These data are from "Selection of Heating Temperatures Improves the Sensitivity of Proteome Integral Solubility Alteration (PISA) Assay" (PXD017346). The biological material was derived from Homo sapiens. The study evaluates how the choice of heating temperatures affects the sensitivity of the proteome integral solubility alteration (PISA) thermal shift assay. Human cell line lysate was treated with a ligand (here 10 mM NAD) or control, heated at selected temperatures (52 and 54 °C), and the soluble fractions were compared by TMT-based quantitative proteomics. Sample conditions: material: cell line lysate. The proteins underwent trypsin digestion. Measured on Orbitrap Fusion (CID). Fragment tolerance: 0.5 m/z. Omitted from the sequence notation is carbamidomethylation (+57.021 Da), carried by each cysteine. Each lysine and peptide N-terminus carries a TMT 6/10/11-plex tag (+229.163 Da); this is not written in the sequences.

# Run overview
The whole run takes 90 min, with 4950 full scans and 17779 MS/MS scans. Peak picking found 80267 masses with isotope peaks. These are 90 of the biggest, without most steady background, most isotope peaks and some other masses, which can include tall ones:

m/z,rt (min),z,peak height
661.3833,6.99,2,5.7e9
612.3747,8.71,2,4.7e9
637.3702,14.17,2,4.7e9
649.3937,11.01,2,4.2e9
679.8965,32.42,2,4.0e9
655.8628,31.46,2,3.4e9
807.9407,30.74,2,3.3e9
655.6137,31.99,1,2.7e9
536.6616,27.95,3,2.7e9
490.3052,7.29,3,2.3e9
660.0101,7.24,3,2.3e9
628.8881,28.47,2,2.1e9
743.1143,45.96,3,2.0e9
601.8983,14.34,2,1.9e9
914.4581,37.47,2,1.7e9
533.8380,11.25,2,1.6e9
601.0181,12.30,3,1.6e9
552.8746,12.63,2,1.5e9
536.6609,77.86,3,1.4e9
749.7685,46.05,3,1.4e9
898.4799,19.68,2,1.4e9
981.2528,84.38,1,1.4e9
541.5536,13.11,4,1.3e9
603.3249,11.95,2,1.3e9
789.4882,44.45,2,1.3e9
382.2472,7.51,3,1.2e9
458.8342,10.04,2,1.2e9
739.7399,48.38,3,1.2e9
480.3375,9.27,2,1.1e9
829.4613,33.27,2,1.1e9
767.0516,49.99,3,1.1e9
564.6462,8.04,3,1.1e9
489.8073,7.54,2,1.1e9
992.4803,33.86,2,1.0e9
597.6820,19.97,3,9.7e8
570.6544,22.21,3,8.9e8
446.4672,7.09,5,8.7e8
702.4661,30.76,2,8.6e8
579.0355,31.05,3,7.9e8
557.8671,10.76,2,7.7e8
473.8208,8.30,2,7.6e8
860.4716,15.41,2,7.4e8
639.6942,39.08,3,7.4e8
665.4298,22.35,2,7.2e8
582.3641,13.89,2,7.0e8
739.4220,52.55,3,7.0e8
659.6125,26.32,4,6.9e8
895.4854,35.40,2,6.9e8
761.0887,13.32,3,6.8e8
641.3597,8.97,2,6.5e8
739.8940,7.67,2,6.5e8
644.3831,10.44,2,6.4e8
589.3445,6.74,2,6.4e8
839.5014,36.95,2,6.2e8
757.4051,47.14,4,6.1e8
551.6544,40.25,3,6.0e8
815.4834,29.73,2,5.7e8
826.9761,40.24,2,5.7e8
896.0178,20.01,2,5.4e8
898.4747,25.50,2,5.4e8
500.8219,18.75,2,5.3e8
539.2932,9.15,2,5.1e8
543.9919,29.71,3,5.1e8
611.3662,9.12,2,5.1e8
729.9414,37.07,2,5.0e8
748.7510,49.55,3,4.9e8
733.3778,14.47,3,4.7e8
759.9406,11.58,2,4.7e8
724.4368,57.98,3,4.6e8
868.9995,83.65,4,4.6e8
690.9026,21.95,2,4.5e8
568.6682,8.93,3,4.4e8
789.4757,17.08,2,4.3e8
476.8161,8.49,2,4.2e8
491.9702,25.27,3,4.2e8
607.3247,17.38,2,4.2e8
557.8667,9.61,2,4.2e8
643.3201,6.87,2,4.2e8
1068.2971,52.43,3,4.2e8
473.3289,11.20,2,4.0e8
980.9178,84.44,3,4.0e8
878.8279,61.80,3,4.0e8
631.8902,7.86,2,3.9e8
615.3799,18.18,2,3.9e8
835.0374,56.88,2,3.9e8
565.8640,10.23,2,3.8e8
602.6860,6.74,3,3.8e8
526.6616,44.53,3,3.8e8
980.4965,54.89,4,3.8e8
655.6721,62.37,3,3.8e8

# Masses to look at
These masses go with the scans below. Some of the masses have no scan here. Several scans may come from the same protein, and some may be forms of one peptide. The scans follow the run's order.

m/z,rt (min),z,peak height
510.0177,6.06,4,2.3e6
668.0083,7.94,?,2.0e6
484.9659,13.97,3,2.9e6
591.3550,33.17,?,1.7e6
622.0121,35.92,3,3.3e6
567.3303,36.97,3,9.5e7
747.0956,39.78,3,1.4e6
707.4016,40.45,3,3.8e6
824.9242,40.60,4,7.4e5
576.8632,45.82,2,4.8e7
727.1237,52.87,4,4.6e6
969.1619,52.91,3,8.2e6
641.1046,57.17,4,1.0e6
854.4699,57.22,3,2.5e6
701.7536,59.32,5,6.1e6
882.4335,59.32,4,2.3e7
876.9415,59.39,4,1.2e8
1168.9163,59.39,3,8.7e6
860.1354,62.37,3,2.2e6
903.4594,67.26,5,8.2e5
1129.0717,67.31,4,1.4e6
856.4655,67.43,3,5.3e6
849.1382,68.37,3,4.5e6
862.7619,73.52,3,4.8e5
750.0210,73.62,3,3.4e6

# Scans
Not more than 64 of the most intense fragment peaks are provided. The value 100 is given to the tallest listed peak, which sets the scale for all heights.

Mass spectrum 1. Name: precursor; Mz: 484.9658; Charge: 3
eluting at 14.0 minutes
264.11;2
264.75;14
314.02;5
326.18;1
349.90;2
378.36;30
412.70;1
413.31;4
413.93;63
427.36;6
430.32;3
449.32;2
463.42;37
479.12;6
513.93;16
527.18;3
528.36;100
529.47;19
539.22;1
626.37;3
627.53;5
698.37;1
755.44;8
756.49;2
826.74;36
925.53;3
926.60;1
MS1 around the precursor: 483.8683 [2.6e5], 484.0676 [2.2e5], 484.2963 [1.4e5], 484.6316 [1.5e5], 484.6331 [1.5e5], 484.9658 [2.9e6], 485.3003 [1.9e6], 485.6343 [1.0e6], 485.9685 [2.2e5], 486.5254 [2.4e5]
Marked peaks: 463.42 (y2 +SK), 527.18 (b3 +IAL), 479.12 (precursor-H2O+++)
Rank 1: IALTQSFSK (secure)

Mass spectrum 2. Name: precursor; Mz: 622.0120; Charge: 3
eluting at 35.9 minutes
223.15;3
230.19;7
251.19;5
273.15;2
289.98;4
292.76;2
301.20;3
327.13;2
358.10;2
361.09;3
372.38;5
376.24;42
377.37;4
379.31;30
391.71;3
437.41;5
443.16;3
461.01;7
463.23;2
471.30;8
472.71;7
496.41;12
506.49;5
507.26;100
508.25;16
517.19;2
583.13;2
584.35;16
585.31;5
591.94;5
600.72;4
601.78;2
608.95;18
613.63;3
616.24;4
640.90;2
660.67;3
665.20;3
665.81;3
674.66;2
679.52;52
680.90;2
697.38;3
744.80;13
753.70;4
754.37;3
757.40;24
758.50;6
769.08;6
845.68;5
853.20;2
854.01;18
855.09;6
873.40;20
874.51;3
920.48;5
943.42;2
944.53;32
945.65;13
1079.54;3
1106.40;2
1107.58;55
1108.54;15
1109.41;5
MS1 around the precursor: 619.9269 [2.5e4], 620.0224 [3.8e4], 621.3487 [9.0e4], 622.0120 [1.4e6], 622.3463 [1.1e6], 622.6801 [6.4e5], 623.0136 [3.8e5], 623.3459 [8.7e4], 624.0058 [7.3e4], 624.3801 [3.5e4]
Marked peaks: 376.24 (y1 +K), 507.26 (y2 +M), 757.40 (y4 +HL), 379.31 (y4++), 920.48 (y5 +Y), 496.41 (y6++ +A), 697.38 (y9++ +ICE), 358.10 (b1 +Q), 471.30 (b2 +L), 584.35 (b3 +I), 873.40 (b5 +CE), 944.53 (b6 +A), 472.71 (b6++), 1107.58 (b7 +Y), 679.52 (b9++ +HL), 744.80 (b10++ or y10-H2O++), 377.37 (y1 M+1), 508.25 (y2 M+1), 585.31 (b3 M+1), 758.50 (y4 M+1), 874.51 (b5 M+1), 945.65 (b6 M+1), 1108.54 (b7 M+1)
Rank 1: QLICEAYHLMK (secure)

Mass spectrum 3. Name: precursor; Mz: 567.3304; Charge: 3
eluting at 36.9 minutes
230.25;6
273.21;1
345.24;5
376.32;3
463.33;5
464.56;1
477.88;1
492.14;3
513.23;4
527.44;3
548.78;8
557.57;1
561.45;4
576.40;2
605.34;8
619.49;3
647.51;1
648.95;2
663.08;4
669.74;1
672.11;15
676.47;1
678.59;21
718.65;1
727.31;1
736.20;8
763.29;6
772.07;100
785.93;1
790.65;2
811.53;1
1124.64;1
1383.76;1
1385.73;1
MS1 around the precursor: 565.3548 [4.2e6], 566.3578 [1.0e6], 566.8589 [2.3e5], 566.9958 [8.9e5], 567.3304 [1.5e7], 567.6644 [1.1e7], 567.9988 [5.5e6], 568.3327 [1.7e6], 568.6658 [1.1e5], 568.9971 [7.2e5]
Marked peaks: no assignments
Rank 1: unassigned

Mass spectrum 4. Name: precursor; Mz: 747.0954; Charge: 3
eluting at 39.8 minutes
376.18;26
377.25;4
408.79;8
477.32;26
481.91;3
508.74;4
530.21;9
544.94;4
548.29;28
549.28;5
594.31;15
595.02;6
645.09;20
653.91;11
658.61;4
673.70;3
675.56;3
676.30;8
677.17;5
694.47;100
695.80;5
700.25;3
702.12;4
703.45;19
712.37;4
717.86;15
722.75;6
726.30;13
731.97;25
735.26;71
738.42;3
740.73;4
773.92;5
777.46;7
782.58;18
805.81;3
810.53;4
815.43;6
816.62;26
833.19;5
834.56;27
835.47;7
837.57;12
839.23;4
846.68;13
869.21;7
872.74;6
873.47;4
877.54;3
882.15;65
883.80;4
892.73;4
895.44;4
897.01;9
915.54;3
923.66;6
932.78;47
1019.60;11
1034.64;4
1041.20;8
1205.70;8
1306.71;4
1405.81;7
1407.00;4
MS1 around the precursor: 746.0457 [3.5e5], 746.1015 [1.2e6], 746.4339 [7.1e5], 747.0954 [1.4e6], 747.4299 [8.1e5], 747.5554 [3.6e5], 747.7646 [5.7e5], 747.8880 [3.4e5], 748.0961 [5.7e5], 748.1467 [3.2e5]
Marked peaks: 376.18 (y1 +K), 477.32 (y2 +T), 548.29 (y3 +A), 676.30 (y4 +Q), 777.46 (y5 +T), 834.56 (y6 +G), 1034.64 (y8 +TV), 815.43 (b6), 1019.60 (b8 +GF), 1205.70 (b10 +SV), 1306.71 (b11 +T), 653.91 (b11++), 1405.81 (b12 +V), 703.45 (b12++), 731.97 (b13++ +G), 782.58 (b14++ +T), 846.68 (b15++ +Q), 882.15 (b16++ +A), 932.78 (b17++ +T), 530.21 (y3-H2O), 816.62 (y6-H2O), 915.54 (y7-H2O), 594.31 (b10-H2O++), 645.09 (b11-H2O++), 694.47 (b12-H2O++), 837.57 (b15-H2O++), 377.25 (y1 M+1), 549.28 (y3 M+1), 835.47 (y6 M+1), 1407.00 (b12 M+1)
Rank 1: NTSGILGFSVTVGTQATK (secure)

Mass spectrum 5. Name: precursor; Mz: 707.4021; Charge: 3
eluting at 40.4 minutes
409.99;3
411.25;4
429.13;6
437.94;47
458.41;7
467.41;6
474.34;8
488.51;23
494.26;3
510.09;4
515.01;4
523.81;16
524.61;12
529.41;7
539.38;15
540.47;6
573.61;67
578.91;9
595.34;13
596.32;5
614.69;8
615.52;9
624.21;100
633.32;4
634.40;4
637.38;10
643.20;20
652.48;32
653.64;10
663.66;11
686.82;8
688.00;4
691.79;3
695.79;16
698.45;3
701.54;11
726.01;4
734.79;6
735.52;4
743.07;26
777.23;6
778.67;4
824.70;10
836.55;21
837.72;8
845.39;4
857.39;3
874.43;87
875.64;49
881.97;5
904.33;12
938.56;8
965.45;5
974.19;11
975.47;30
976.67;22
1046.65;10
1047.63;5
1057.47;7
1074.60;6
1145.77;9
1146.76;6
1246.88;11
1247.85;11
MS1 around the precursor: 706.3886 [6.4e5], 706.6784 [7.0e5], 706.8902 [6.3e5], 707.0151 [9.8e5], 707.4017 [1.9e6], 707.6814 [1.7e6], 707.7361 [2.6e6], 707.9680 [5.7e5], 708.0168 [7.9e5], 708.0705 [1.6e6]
Marked peaks: 633.32 (y5), 777.23 (y7 +GS), 874.43 (y8 +P), 437.94 (y8++), 975.47 (y9 +T), 488.51 (y9++), 1074.60 (y10 +V), 643.20 (y12++ +PL), 734.79 (y14++ +PS), 539.38 (b3 +PLV), 652.48 (b4 +L), 836.55 (b6 +PS), 1046.65 (b8 +PL), 523.81 (b8++), 1145.77 (b9 +V), 573.61 (b9++), 1246.88 (b10 +T), 624.21 (b10++), 857.39 (y8-NH3), 1057.47 (y10-NH3), 663.66 (b11-H2O++), 540.47 (b3 M+1), 653.64 (b4 M+1), 837.72 (b6 M+1), 1047.63 (b8 M+1), 1146.76 (b9 M+1), 1247.85 (b10 M+1)
Rank 1: PLVLPSPLVTPGSNSQER (secure)

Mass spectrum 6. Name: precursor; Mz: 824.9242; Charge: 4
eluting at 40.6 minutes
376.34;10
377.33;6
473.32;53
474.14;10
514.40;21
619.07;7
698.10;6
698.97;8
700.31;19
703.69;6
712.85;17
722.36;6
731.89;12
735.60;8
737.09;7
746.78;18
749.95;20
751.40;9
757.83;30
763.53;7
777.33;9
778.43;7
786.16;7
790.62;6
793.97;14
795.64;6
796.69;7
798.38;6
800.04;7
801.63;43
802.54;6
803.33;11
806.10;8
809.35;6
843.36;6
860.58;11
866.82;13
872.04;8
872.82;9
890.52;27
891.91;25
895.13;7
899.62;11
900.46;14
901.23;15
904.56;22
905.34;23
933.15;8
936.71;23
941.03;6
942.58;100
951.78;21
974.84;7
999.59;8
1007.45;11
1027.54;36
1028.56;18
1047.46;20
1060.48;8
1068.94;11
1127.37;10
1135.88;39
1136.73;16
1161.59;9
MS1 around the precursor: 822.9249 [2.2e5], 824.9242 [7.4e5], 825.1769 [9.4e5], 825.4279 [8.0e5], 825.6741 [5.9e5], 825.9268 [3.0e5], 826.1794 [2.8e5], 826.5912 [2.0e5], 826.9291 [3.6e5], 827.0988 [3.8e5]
Marked peaks: 376.34 (y1 +K), 473.32 (y2 +P), 700.31 (y4 +NL), 801.63 (y5 +T), 1060.48 (y7 +CV), 1161.59 (y8 +T), 1007.45 (y15++), 1135.88 (y17++ +PC), 757.83 (y17+++), 803.33 (y18+++ +H), 777.33 (b5), 890.52 (b6 +L), 1027.54 (b7 +H), 514.40 (b7++), 806.10 (b12++), 951.78 (b14++ +MC), 1068.94 (b16++ +PH), 712.85 (b16+++), 904.56 (b21+++), 941.03 (y14-H2O++), 900.46 (y6 or y13++), 942.58 (b14-H2O++ or b22+++), 474.14 (y2 M+1), 802.54 (y5 M+1), 1028.56 (b7 M+1)
Rank 1: FLEGTLHPCNVLMCPHTCVTNLPK (secure)

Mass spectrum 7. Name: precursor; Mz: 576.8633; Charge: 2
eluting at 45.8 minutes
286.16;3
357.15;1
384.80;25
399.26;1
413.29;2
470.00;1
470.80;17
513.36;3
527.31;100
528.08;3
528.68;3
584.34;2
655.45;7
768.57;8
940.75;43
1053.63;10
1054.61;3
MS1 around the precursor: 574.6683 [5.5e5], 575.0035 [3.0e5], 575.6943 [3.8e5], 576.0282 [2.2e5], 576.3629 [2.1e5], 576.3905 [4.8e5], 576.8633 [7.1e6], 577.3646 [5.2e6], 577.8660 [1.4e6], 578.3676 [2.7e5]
Marked peaks: 768.57 (b6), 940.75 (b8 +TA), 527.31 (y6 or b3)
Rank 1: LLAVAATAPP (uncertain)

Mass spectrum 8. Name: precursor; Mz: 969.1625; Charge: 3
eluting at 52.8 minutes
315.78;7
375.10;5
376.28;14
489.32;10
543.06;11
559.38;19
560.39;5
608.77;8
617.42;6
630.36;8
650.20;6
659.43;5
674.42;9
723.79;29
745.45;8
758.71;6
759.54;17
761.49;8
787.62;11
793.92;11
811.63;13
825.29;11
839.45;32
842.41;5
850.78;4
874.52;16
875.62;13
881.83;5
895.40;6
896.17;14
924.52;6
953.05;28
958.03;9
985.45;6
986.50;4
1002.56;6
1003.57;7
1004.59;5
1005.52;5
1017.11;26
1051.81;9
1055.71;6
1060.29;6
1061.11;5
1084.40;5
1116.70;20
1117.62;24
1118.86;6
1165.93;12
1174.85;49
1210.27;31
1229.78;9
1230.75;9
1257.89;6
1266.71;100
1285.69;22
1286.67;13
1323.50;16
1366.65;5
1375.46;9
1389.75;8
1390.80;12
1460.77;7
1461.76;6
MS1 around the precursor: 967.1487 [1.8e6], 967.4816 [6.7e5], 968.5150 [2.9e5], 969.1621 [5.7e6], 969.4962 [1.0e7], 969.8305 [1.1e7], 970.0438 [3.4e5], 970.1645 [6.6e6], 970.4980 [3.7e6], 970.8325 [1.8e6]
Marked peaks: 375.10 (y3 +LSR), 559.38 (y5 +AL), 674.42 (y6 +D), 787.62 (y7 +L), 874.52 (y8 +S), 1002.56 (y9 +Q), 1116.70 (y10 +N), 1229.78 (y11 +L), 1389.75 (y12 +C), 1460.77 (y13 +A), 630.36 (b3 +RED), 315.78 (b3++), 842.41 (b5 +IV), 543.06 (b7++ +NQ), 608.77 (b8++ +M), 723.79 (b10++ +TE), 895.40 (b13++ +ACL), 1060.29 (b16++ +NQS), 560.39 (y5 M+1), 1230.75 (y11 M+1), 1461.76 (y13 M+1)
Rank 1: REDIVNQMTEACLNQSLDALLSR (secure)

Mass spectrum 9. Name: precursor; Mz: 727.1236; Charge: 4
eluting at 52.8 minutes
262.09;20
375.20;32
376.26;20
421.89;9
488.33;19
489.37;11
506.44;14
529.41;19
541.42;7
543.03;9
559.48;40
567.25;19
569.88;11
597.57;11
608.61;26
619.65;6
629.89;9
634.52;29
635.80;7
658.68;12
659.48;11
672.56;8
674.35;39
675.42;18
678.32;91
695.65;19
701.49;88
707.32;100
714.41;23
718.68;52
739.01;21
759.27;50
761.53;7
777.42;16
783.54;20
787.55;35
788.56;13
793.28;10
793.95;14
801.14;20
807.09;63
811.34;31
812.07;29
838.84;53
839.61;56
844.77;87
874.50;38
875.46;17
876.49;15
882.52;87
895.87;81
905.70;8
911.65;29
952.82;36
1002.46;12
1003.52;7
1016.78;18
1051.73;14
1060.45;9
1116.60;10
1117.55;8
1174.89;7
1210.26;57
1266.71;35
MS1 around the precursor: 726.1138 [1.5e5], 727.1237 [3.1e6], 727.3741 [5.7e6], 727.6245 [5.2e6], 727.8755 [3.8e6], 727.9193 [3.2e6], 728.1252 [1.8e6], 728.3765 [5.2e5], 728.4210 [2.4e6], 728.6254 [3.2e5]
The same neutral mass as scan 8, at another charge and at about the same time. Recurring here: that scan's b16++, y3, y5, y6, y7, y8, y9 and y10.
Marked peaks: 262.09 (y2 +SR), 375.20 (y3 +L), 488.33 (y4 +L), 559.48 (y5 +A), 674.35 (y6 +D), 787.55 (y7 +L), 874.50 (y8 +S), 1002.46 (y9 +Q), 1116.60 (y10 +N), 695.65 (y12++ +CL), 911.65 (y16++), 421.89 (b5++), 543.03 (b7++ +NQ), 608.61 (b8++ +M), 759.27 (b11++ +TEA), 838.84 (b12++ +C), 895.87 (b13++ +L), 952.82 (b14++ +N), 1016.78 (b15++ +Q), 1060.45 (b16++ +S), 541.42 (y5-H2O), 675.42 (y6 M+1), 788.56 (y7 M+1), 875.46 (y8 M+1), 1003.52 (y9 M+1), 1117.55 (y10 M+1)
Rank 1: REDIVNQMTEACLNQSLDALLSR (secure)

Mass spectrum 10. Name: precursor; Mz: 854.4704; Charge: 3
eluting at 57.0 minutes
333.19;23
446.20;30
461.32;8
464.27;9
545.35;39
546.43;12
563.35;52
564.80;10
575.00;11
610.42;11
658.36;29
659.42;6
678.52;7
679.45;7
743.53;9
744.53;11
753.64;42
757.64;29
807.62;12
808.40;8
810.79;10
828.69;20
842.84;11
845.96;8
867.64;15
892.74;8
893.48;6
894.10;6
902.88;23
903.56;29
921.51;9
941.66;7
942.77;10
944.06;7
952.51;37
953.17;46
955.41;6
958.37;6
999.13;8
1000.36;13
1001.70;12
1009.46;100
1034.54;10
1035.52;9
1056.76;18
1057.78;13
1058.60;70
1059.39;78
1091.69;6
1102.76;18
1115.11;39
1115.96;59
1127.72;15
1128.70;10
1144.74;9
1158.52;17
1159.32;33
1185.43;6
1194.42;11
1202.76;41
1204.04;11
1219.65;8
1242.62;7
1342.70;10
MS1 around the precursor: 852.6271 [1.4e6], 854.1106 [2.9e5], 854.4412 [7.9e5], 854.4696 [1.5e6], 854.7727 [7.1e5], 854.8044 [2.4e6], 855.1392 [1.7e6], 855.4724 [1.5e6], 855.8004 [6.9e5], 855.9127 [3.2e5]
Marked peaks: 333.19 (y3 +SAR), 446.20 (y4 +I), 545.35 (y5 +V), 658.36 (y6 +L), 757.64 (y7 +V), 828.69 (y8 +A), 941.66 (y9 +L), 1056.76 (y10 +D), 1127.72 (y11 +A), 564.80 (y11++), 1342.70 (y13 +SQ), 464.27 (b2 +SF), 563.35 (b3 +V), 921.51 (b6 +PNM[Oxidation]), 1034.54 (b7 +I), 1091.69 (b8 +G), 575.00 (b9++ +G), 1219.65 (b10 +A), 753.64 (b13++ +SQA), 810.79 (b14++ +D), 867.64 (b15++ +L), 902.88 (b16++ +A), 952.51 (b17++ +V), 1009.46 (b18++ +L), 1058.60 (b19++ +V), 1115.11 (b20++ +I), 1158.52 (b21++ +S), 1194.42 (b22++ +A), 744.53 (b13-H2O++), 894.10 (b16-H2O++), 1185.43 (b22-H2O++), 893.48 (a6), 1000.36 (y20++ or b18-H2O++), 546.43 (y5 M+1), 659.42 (y6 M+1), 1057.78 (y10 M+1), 1128.70 (y11 M+1)
Rank 1: SFVPNM[Oxidation]IGGASQADLAVLVISAR (secure)

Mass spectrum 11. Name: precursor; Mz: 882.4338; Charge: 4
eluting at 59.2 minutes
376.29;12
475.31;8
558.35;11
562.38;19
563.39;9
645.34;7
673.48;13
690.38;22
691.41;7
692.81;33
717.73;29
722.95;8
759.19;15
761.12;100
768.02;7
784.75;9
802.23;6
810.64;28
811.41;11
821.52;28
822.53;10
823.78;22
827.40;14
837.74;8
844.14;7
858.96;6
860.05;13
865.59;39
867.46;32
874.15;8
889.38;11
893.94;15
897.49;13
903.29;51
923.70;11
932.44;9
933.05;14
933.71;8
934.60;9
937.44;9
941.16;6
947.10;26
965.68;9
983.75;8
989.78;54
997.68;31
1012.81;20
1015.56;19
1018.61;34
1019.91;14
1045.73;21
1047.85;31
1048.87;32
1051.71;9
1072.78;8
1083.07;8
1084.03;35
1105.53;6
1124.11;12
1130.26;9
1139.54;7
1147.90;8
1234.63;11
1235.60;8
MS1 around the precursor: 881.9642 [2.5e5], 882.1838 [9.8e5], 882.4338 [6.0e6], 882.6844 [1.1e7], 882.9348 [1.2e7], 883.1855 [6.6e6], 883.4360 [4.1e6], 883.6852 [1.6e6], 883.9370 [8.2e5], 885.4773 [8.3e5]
Marked peaks: no assignments
Rank 1: no reliable match

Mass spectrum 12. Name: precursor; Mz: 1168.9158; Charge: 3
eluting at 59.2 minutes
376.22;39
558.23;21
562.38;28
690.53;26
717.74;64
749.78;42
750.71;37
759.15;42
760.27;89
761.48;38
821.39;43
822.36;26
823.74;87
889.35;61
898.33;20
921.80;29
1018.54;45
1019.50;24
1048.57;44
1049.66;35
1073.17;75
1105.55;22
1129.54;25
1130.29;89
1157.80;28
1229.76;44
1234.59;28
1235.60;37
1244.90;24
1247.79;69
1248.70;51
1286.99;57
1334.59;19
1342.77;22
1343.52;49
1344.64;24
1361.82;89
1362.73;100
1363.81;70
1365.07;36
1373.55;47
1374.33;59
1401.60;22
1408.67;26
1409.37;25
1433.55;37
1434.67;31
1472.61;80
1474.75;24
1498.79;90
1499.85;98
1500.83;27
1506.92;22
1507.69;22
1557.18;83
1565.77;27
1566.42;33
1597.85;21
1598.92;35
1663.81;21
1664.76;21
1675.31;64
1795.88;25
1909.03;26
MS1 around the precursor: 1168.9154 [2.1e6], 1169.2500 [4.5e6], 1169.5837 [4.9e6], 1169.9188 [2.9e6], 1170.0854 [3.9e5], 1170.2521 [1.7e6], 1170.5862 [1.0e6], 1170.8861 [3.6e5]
Marked peaks: 376.22 (y1 +K), 562.38 (y3 +SV), 690.53 (y4 +Q), 821.39 (y5 +M), 1048.57 (y7 +NL), 1247.79 (y9 +AQ), 1361.82 (y10 +N), 1498.79 (y11 +H), 1597.85 (y12 +V), 921.80 (y14++ +ML), 1373.55 (y22++), 558.23 (b3 +TNI), 760.27 (b5 +SD), 889.35 (b6 +E), 1018.54 (b7 +E), 1105.55 (b8 +S), 1234.59 (b9 +E), 1362.73 (b10 +Q), 1433.55 (b11 +A), 1663.81 (b13 +TE), 898.33 (b14++ +M), 1129.54 (b18++), 1342.77 (b22++), 1472.61 (b24++ +MQ), 1506.92 (b25-H2O++), 1334.59 (a10 or b22-NH3++), 822.36 (y5 M+1), 1019.50 (b7 M+1), 1049.66 (y7 M+1), 1248.70 (y9 M+1), 1363.81 (b10 M+1), 1434.67 (b11 M+1), 1499.85 (y11 M+1), 1664.76 (b13 M+1)
Rank 1: TNISDEESEQATEMLVHNAQNLMQSVK (secure)

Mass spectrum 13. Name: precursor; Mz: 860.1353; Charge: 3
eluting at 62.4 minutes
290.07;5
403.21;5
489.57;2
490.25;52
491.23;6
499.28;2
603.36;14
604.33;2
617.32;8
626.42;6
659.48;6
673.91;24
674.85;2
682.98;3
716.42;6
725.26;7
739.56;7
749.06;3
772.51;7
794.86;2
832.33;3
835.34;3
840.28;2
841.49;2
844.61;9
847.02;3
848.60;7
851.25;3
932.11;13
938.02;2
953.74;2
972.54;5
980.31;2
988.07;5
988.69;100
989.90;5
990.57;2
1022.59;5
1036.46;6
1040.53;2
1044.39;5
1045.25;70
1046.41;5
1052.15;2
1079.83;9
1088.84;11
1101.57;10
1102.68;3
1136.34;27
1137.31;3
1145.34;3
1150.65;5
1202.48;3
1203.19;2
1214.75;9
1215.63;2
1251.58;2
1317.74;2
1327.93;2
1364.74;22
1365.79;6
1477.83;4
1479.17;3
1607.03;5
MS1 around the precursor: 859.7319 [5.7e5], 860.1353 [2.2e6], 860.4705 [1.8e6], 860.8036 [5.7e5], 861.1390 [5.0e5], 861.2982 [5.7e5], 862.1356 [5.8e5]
Marked peaks: 290.07 (y2 +DR), 403.21 (y3 +I), 490.25 (y4 +S), 603.36 (y5 +L), 716.42 (y6 +I), 844.61 (y7 +Q), 972.54 (y8 +Q), 1101.57 (y9 +E), 1214.75 (y10 +L), 659.48 (b4), 772.51 (b5 +L), 1022.59 (b7 +SY), 1150.65 (b8 +Q), 1251.58 (b9 +T), 1364.74 (b10 +I), 682.98 (b10++), 1477.83 (b11 +L), 739.56 (b11++), 932.11 (b14++ +EQQ), 988.69 (b15++ +I), 1045.25 (b16++ +L), 1088.84 (b17++ +S), 1145.34 (b18++ +I), 841.49 (b6-H2O), 673.91 (b10-H2O++), 1079.83 (b17-H2O++), 1136.34 (b18-H2O++), 491.23 (y4 M+1), 604.33 (y5 M+1), 1102.68 (y9 M+1), 1215.63 (y10 M+1), 1365.79 (b10 M+1)
Rank 1: ENSVLSYQTILEQQILSIDR (secure)

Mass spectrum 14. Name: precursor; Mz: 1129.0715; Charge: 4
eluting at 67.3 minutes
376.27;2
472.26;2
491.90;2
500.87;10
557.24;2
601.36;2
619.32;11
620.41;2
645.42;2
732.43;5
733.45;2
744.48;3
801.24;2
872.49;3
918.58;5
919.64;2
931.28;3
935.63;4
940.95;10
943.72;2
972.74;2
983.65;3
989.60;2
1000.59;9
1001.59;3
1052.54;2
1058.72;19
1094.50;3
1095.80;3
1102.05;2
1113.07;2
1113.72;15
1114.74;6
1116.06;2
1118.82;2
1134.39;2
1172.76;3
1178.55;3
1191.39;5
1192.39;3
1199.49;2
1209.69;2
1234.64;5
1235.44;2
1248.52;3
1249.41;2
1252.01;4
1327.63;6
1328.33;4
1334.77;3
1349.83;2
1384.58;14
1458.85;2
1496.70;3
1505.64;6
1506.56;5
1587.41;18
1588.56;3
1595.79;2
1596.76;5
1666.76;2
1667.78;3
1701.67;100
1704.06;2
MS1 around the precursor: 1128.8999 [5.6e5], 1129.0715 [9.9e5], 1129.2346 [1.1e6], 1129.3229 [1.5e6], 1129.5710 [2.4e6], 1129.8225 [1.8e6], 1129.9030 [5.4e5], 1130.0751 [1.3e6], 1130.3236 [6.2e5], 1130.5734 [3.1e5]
Marked peaks: 935.63 (y16++), 1384.58 (y24++), 645.42 (b5), 744.48 (b6 +V), 872.49 (b7 +Q), 943.72 (b8 +A), 1000.59 (b9 +G), 500.87 (b9++), 1113.72 (b10 +I), 1001.59 (b9 M+1), 1114.74 (b10 M+1)
Rank 1: AVSTGVQAGIPMPCFTTALSFYDGYRHEMLPASLIQAQR (probable)

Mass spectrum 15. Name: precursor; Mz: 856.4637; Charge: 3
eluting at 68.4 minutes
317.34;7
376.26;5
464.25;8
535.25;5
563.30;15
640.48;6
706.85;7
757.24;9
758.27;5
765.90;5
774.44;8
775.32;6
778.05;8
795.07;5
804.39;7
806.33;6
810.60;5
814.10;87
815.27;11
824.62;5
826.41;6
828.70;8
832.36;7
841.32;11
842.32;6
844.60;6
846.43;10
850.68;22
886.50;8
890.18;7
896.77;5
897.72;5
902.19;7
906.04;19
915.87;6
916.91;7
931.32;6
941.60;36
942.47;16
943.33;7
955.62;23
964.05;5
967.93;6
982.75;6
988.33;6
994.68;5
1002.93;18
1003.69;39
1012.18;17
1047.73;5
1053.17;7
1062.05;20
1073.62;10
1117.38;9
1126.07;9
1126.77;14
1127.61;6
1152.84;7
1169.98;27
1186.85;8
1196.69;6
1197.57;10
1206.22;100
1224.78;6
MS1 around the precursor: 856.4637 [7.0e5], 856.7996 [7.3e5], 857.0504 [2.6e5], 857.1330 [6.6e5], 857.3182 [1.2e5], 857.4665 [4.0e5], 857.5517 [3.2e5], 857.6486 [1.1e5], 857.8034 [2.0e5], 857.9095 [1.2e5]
Marked peaks: 828.70 (y8), 941.60 (y9 +L), 1126.07 (y22++), 464.25 (b2 +SF), 563.30 (b3 +V), 774.44 (b5 +PN), 814.10 (b14++), 906.04 (b16++ +LA), 955.62 (b17++ +V), 1012.18 (b18++ +L), 1062.05 (b19++ +V), 1197.57 (b22++ +ISA), 640.48 (y6-H2O), 810.60 (y8-H2O), 535.25 (a3), 1002.93 (y20++ or b18-H2O++), 850.68 (precursor-H2O+++), 942.47 (y9 M+1)
Rank 1: SFVPNMIGGASQADLAVLVISAR + a sodium ion in place of a proton (+21.982 Da) (site open) (uncertain)

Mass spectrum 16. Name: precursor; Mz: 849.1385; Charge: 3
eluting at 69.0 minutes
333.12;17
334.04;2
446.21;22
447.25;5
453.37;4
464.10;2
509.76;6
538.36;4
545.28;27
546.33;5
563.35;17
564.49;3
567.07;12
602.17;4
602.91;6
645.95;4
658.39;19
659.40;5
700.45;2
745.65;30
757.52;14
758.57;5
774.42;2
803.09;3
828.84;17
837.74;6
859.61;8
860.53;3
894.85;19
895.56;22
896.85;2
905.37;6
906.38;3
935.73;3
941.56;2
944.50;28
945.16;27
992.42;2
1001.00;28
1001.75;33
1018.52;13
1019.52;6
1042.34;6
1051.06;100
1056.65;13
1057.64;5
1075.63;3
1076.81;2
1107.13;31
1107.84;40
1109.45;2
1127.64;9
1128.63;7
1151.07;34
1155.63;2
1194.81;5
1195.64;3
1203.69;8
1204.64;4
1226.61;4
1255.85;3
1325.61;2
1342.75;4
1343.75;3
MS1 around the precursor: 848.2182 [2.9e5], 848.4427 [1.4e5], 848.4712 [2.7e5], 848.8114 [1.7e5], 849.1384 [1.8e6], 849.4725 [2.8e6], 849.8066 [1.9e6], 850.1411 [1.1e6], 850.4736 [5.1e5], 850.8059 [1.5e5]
Compared with scan 10, this peptide measures about 16.00 Da lighter. Shared peaks include scan 10's y4, y5, y6, y7, y9, y10, y11 and y13. Shifted by that mass, divided by the ion's charge: scan 10's b6 to 905.37, b7 to 1018.52, b8 to 1075.63, b10 to 1203.69, b13++ to 745.65.
Marked peaks: 333.12 (y3 +SAR), 446.21 (y4 +I), 545.28 (y5 +V), 658.39 (y6 +L), 757.52 (y7 +V), 941.56 (y9 +LA), 1056.65 (y10 +D), 1127.64 (y11 +A), 1255.85 (y12 +Q), 1342.75 (y13 +S), 464.10 (b2 +SF), 563.35 (b3 +V), 774.42 (b5 +PN), 905.37 (b6 +M), 1018.52 (b7 +I), 1075.63 (b8 +G), 1203.69 (b10 +GA), 645.95 (b11++ +S), 745.65 (b13++ +QA), 894.85 (b16++ +DLA), 944.50 (b17++ +V), 1001.00 (b18++ +L), 1051.06 (b19++ +V), 1107.13 (b20++ +I), 1151.07 (b21++ +S), 447.25 (y4 M+1), 546.33 (y5 M+1), 659.40 (y6 M+1), 758.57 (y7 M+1), 906.38 (b6 M+1), 1019.52 (b7 M+1), 1076.81 (b8 M+1), 1128.63 (y11 M+1), 1204.64 (b10 M+1), 1343.75 (y13 M+1)
Rank 1: SFVPNMIGGASQADLAVLVISAR (secure)

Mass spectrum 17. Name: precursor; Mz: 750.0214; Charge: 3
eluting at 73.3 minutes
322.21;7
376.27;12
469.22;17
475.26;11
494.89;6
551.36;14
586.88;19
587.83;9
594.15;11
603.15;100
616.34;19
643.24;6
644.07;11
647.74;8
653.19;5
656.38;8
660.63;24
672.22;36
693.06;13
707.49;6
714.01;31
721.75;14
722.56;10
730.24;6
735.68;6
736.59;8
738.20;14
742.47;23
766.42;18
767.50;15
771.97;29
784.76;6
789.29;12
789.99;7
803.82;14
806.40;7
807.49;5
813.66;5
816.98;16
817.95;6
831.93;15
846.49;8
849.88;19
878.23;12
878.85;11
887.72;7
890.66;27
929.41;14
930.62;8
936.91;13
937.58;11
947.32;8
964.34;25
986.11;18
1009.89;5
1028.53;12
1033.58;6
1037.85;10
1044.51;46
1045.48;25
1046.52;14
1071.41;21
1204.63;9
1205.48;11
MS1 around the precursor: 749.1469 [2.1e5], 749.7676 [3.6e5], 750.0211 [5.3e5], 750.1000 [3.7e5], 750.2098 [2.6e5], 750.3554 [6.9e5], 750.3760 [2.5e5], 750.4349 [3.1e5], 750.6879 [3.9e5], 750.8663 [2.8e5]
Marked peaks: 322.21 (y2 +FR), 469.22 (y3 +F), 616.34 (y4 +F), 846.49 (y6 +VM), 1204.63 (y9 +PCT), 603.15 (y9++), 660.63 (y10++ +D), 653.19 (b3 +MYE), 766.42 (b4 +L), 929.41 (b5 +Y), 1044.51 (b6 +D), 816.98 (b11++), 890.66 (b12++ +F), 693.06 (b9-H2O++), 1028.53 (b14-H2O++), 1045.48 (b6 M+1)
Rank 1: MYELYDPCTVMFFFR (secure)

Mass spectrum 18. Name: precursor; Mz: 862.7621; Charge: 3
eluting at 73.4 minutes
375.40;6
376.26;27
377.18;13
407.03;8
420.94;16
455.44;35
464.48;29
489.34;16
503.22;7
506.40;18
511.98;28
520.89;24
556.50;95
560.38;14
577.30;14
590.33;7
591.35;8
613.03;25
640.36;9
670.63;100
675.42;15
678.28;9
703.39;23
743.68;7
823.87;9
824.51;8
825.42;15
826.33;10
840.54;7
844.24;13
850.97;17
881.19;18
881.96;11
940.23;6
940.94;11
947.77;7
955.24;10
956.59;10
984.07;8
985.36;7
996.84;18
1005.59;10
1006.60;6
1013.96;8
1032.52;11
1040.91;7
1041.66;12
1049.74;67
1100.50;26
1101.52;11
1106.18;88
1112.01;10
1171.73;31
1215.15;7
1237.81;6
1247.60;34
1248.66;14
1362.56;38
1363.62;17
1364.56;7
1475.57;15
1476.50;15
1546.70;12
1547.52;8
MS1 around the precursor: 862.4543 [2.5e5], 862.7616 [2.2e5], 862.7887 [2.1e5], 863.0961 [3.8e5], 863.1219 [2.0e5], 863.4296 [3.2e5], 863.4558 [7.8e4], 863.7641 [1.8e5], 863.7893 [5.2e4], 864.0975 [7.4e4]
Marked peaks: 506.40 (y4), 577.30 (y5 +A), 678.28 (y6 +T), 825.42 (y7 +F), 940.23 (y8 +D), 1100.50 (y9 +C), 1247.60 (y10 +F), 1362.56 (y11 +D), 1475.57 (y12 +L), 1546.70 (y13 +A), 590.33 (b3 +FVN), 703.39 (b4 +L), 840.54 (b5 +H), 420.94 (b5++), 464.48 (b6++ +S), 520.89 (b7++ +L), 556.50 (b8++ +A), 613.03 (b9++ +L), 670.63 (b10++ +D), 823.87 (b12++ +FC), 955.24 (b14++ +DF), 1005.59 (b15++ +T), 675.42 (a4), 1101.52 (y9 M+1), 1248.66 (y10 M+1), 1363.62 (y11 M+1), 1476.50 (y12 M+1), 1547.52 (y13 M+1)
Rank 1: FVNLHSLALDFCDFTAEMAR (secure)

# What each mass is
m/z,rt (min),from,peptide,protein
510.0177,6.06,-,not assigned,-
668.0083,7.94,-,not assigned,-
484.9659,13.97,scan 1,IALTQSFSK,DIP2A (or a close relative)
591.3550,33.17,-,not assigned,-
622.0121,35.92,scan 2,QLICEAYHLMK,PGD
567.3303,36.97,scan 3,not assigned,-
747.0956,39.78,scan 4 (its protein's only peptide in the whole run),NTSGILGFSVTVGTQATK,NRDC (rests on one peptide)
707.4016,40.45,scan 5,PLVLPSPLVTPGSNSQER,PPP1R10
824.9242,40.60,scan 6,FLEGTLHPCNVLMCPHTCVTNLPK,DIP2A
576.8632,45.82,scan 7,LLAVAATAPP (uncertain),"VCL, if the peptide is right"
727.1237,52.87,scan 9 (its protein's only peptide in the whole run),REDIVNQMTEACLNQSLDALLSR,RIPK2 (rests on one peptide)
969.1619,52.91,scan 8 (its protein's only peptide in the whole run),REDIVNQMTEACLNQSLDALLSR,RIPK2 (rests on one peptide)
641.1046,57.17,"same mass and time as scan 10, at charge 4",SFVPNM[Oxidation]IGGASQADLAVLVISAR,GSPT1 (or a close relative)
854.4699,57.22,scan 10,SFVPNM[Oxidation]IGGASQADLAVLVISAR,GSPT1 (or a close relative)
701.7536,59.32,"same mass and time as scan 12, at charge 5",TNISDEESEQATEMLVHNAQNLMQSVK,VCL
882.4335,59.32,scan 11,not assigned,-
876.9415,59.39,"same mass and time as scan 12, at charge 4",TNISDEESEQATEMLVHNAQNLMQSVK,VCL
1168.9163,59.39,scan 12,TNISDEESEQATEMLVHNAQNLMQSVK,VCL
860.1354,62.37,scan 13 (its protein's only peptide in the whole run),ENSVLSYQTILEQQILSIDR,PPM1L (rests on one peptide)
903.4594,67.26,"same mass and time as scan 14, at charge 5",AVSTGVQAGIPMPCFTTALSFYDGYRHEMLPASLIQAQR,PGD
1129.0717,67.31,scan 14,AVSTGVQAGIPMPCFTTALSFYDGYRHEMLPASLIQAQR,PGD
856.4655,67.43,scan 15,SFVPNMIGGASQADLAVLVISAR + a sodium ion in place of a proton (+21.982 Da) (site open) (only a guess),"GSPT1 (or a close relative), if the peptide is right"
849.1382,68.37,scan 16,SFVPNMIGGASQADLAVLVISAR,GSPT1 (or a close relative)
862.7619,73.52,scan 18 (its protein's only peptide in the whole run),FVNLHSLALDFCDFTAEMAR,FBXO33 (rests on one peptide)
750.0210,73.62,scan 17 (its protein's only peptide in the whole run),MYELYDPCTVMFFFR,TXNL4A (rests on one peptide)

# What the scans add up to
- Scans 1 and 6: 2 peptides of Disco-interacting protein 2 homolog A (DIP2A, Q14689). These scans cover residues 917-940 and 1288-1296 of its 1571 residues. 1 of the peptides could also come from a close relative.
- Scans 2 and 14: 2 peptides of 6-phosphogluconate dehydrogenase, decarboxylating (PGD, P52209). These scans cover residues 196-206 and 409-447 of its 483 residues.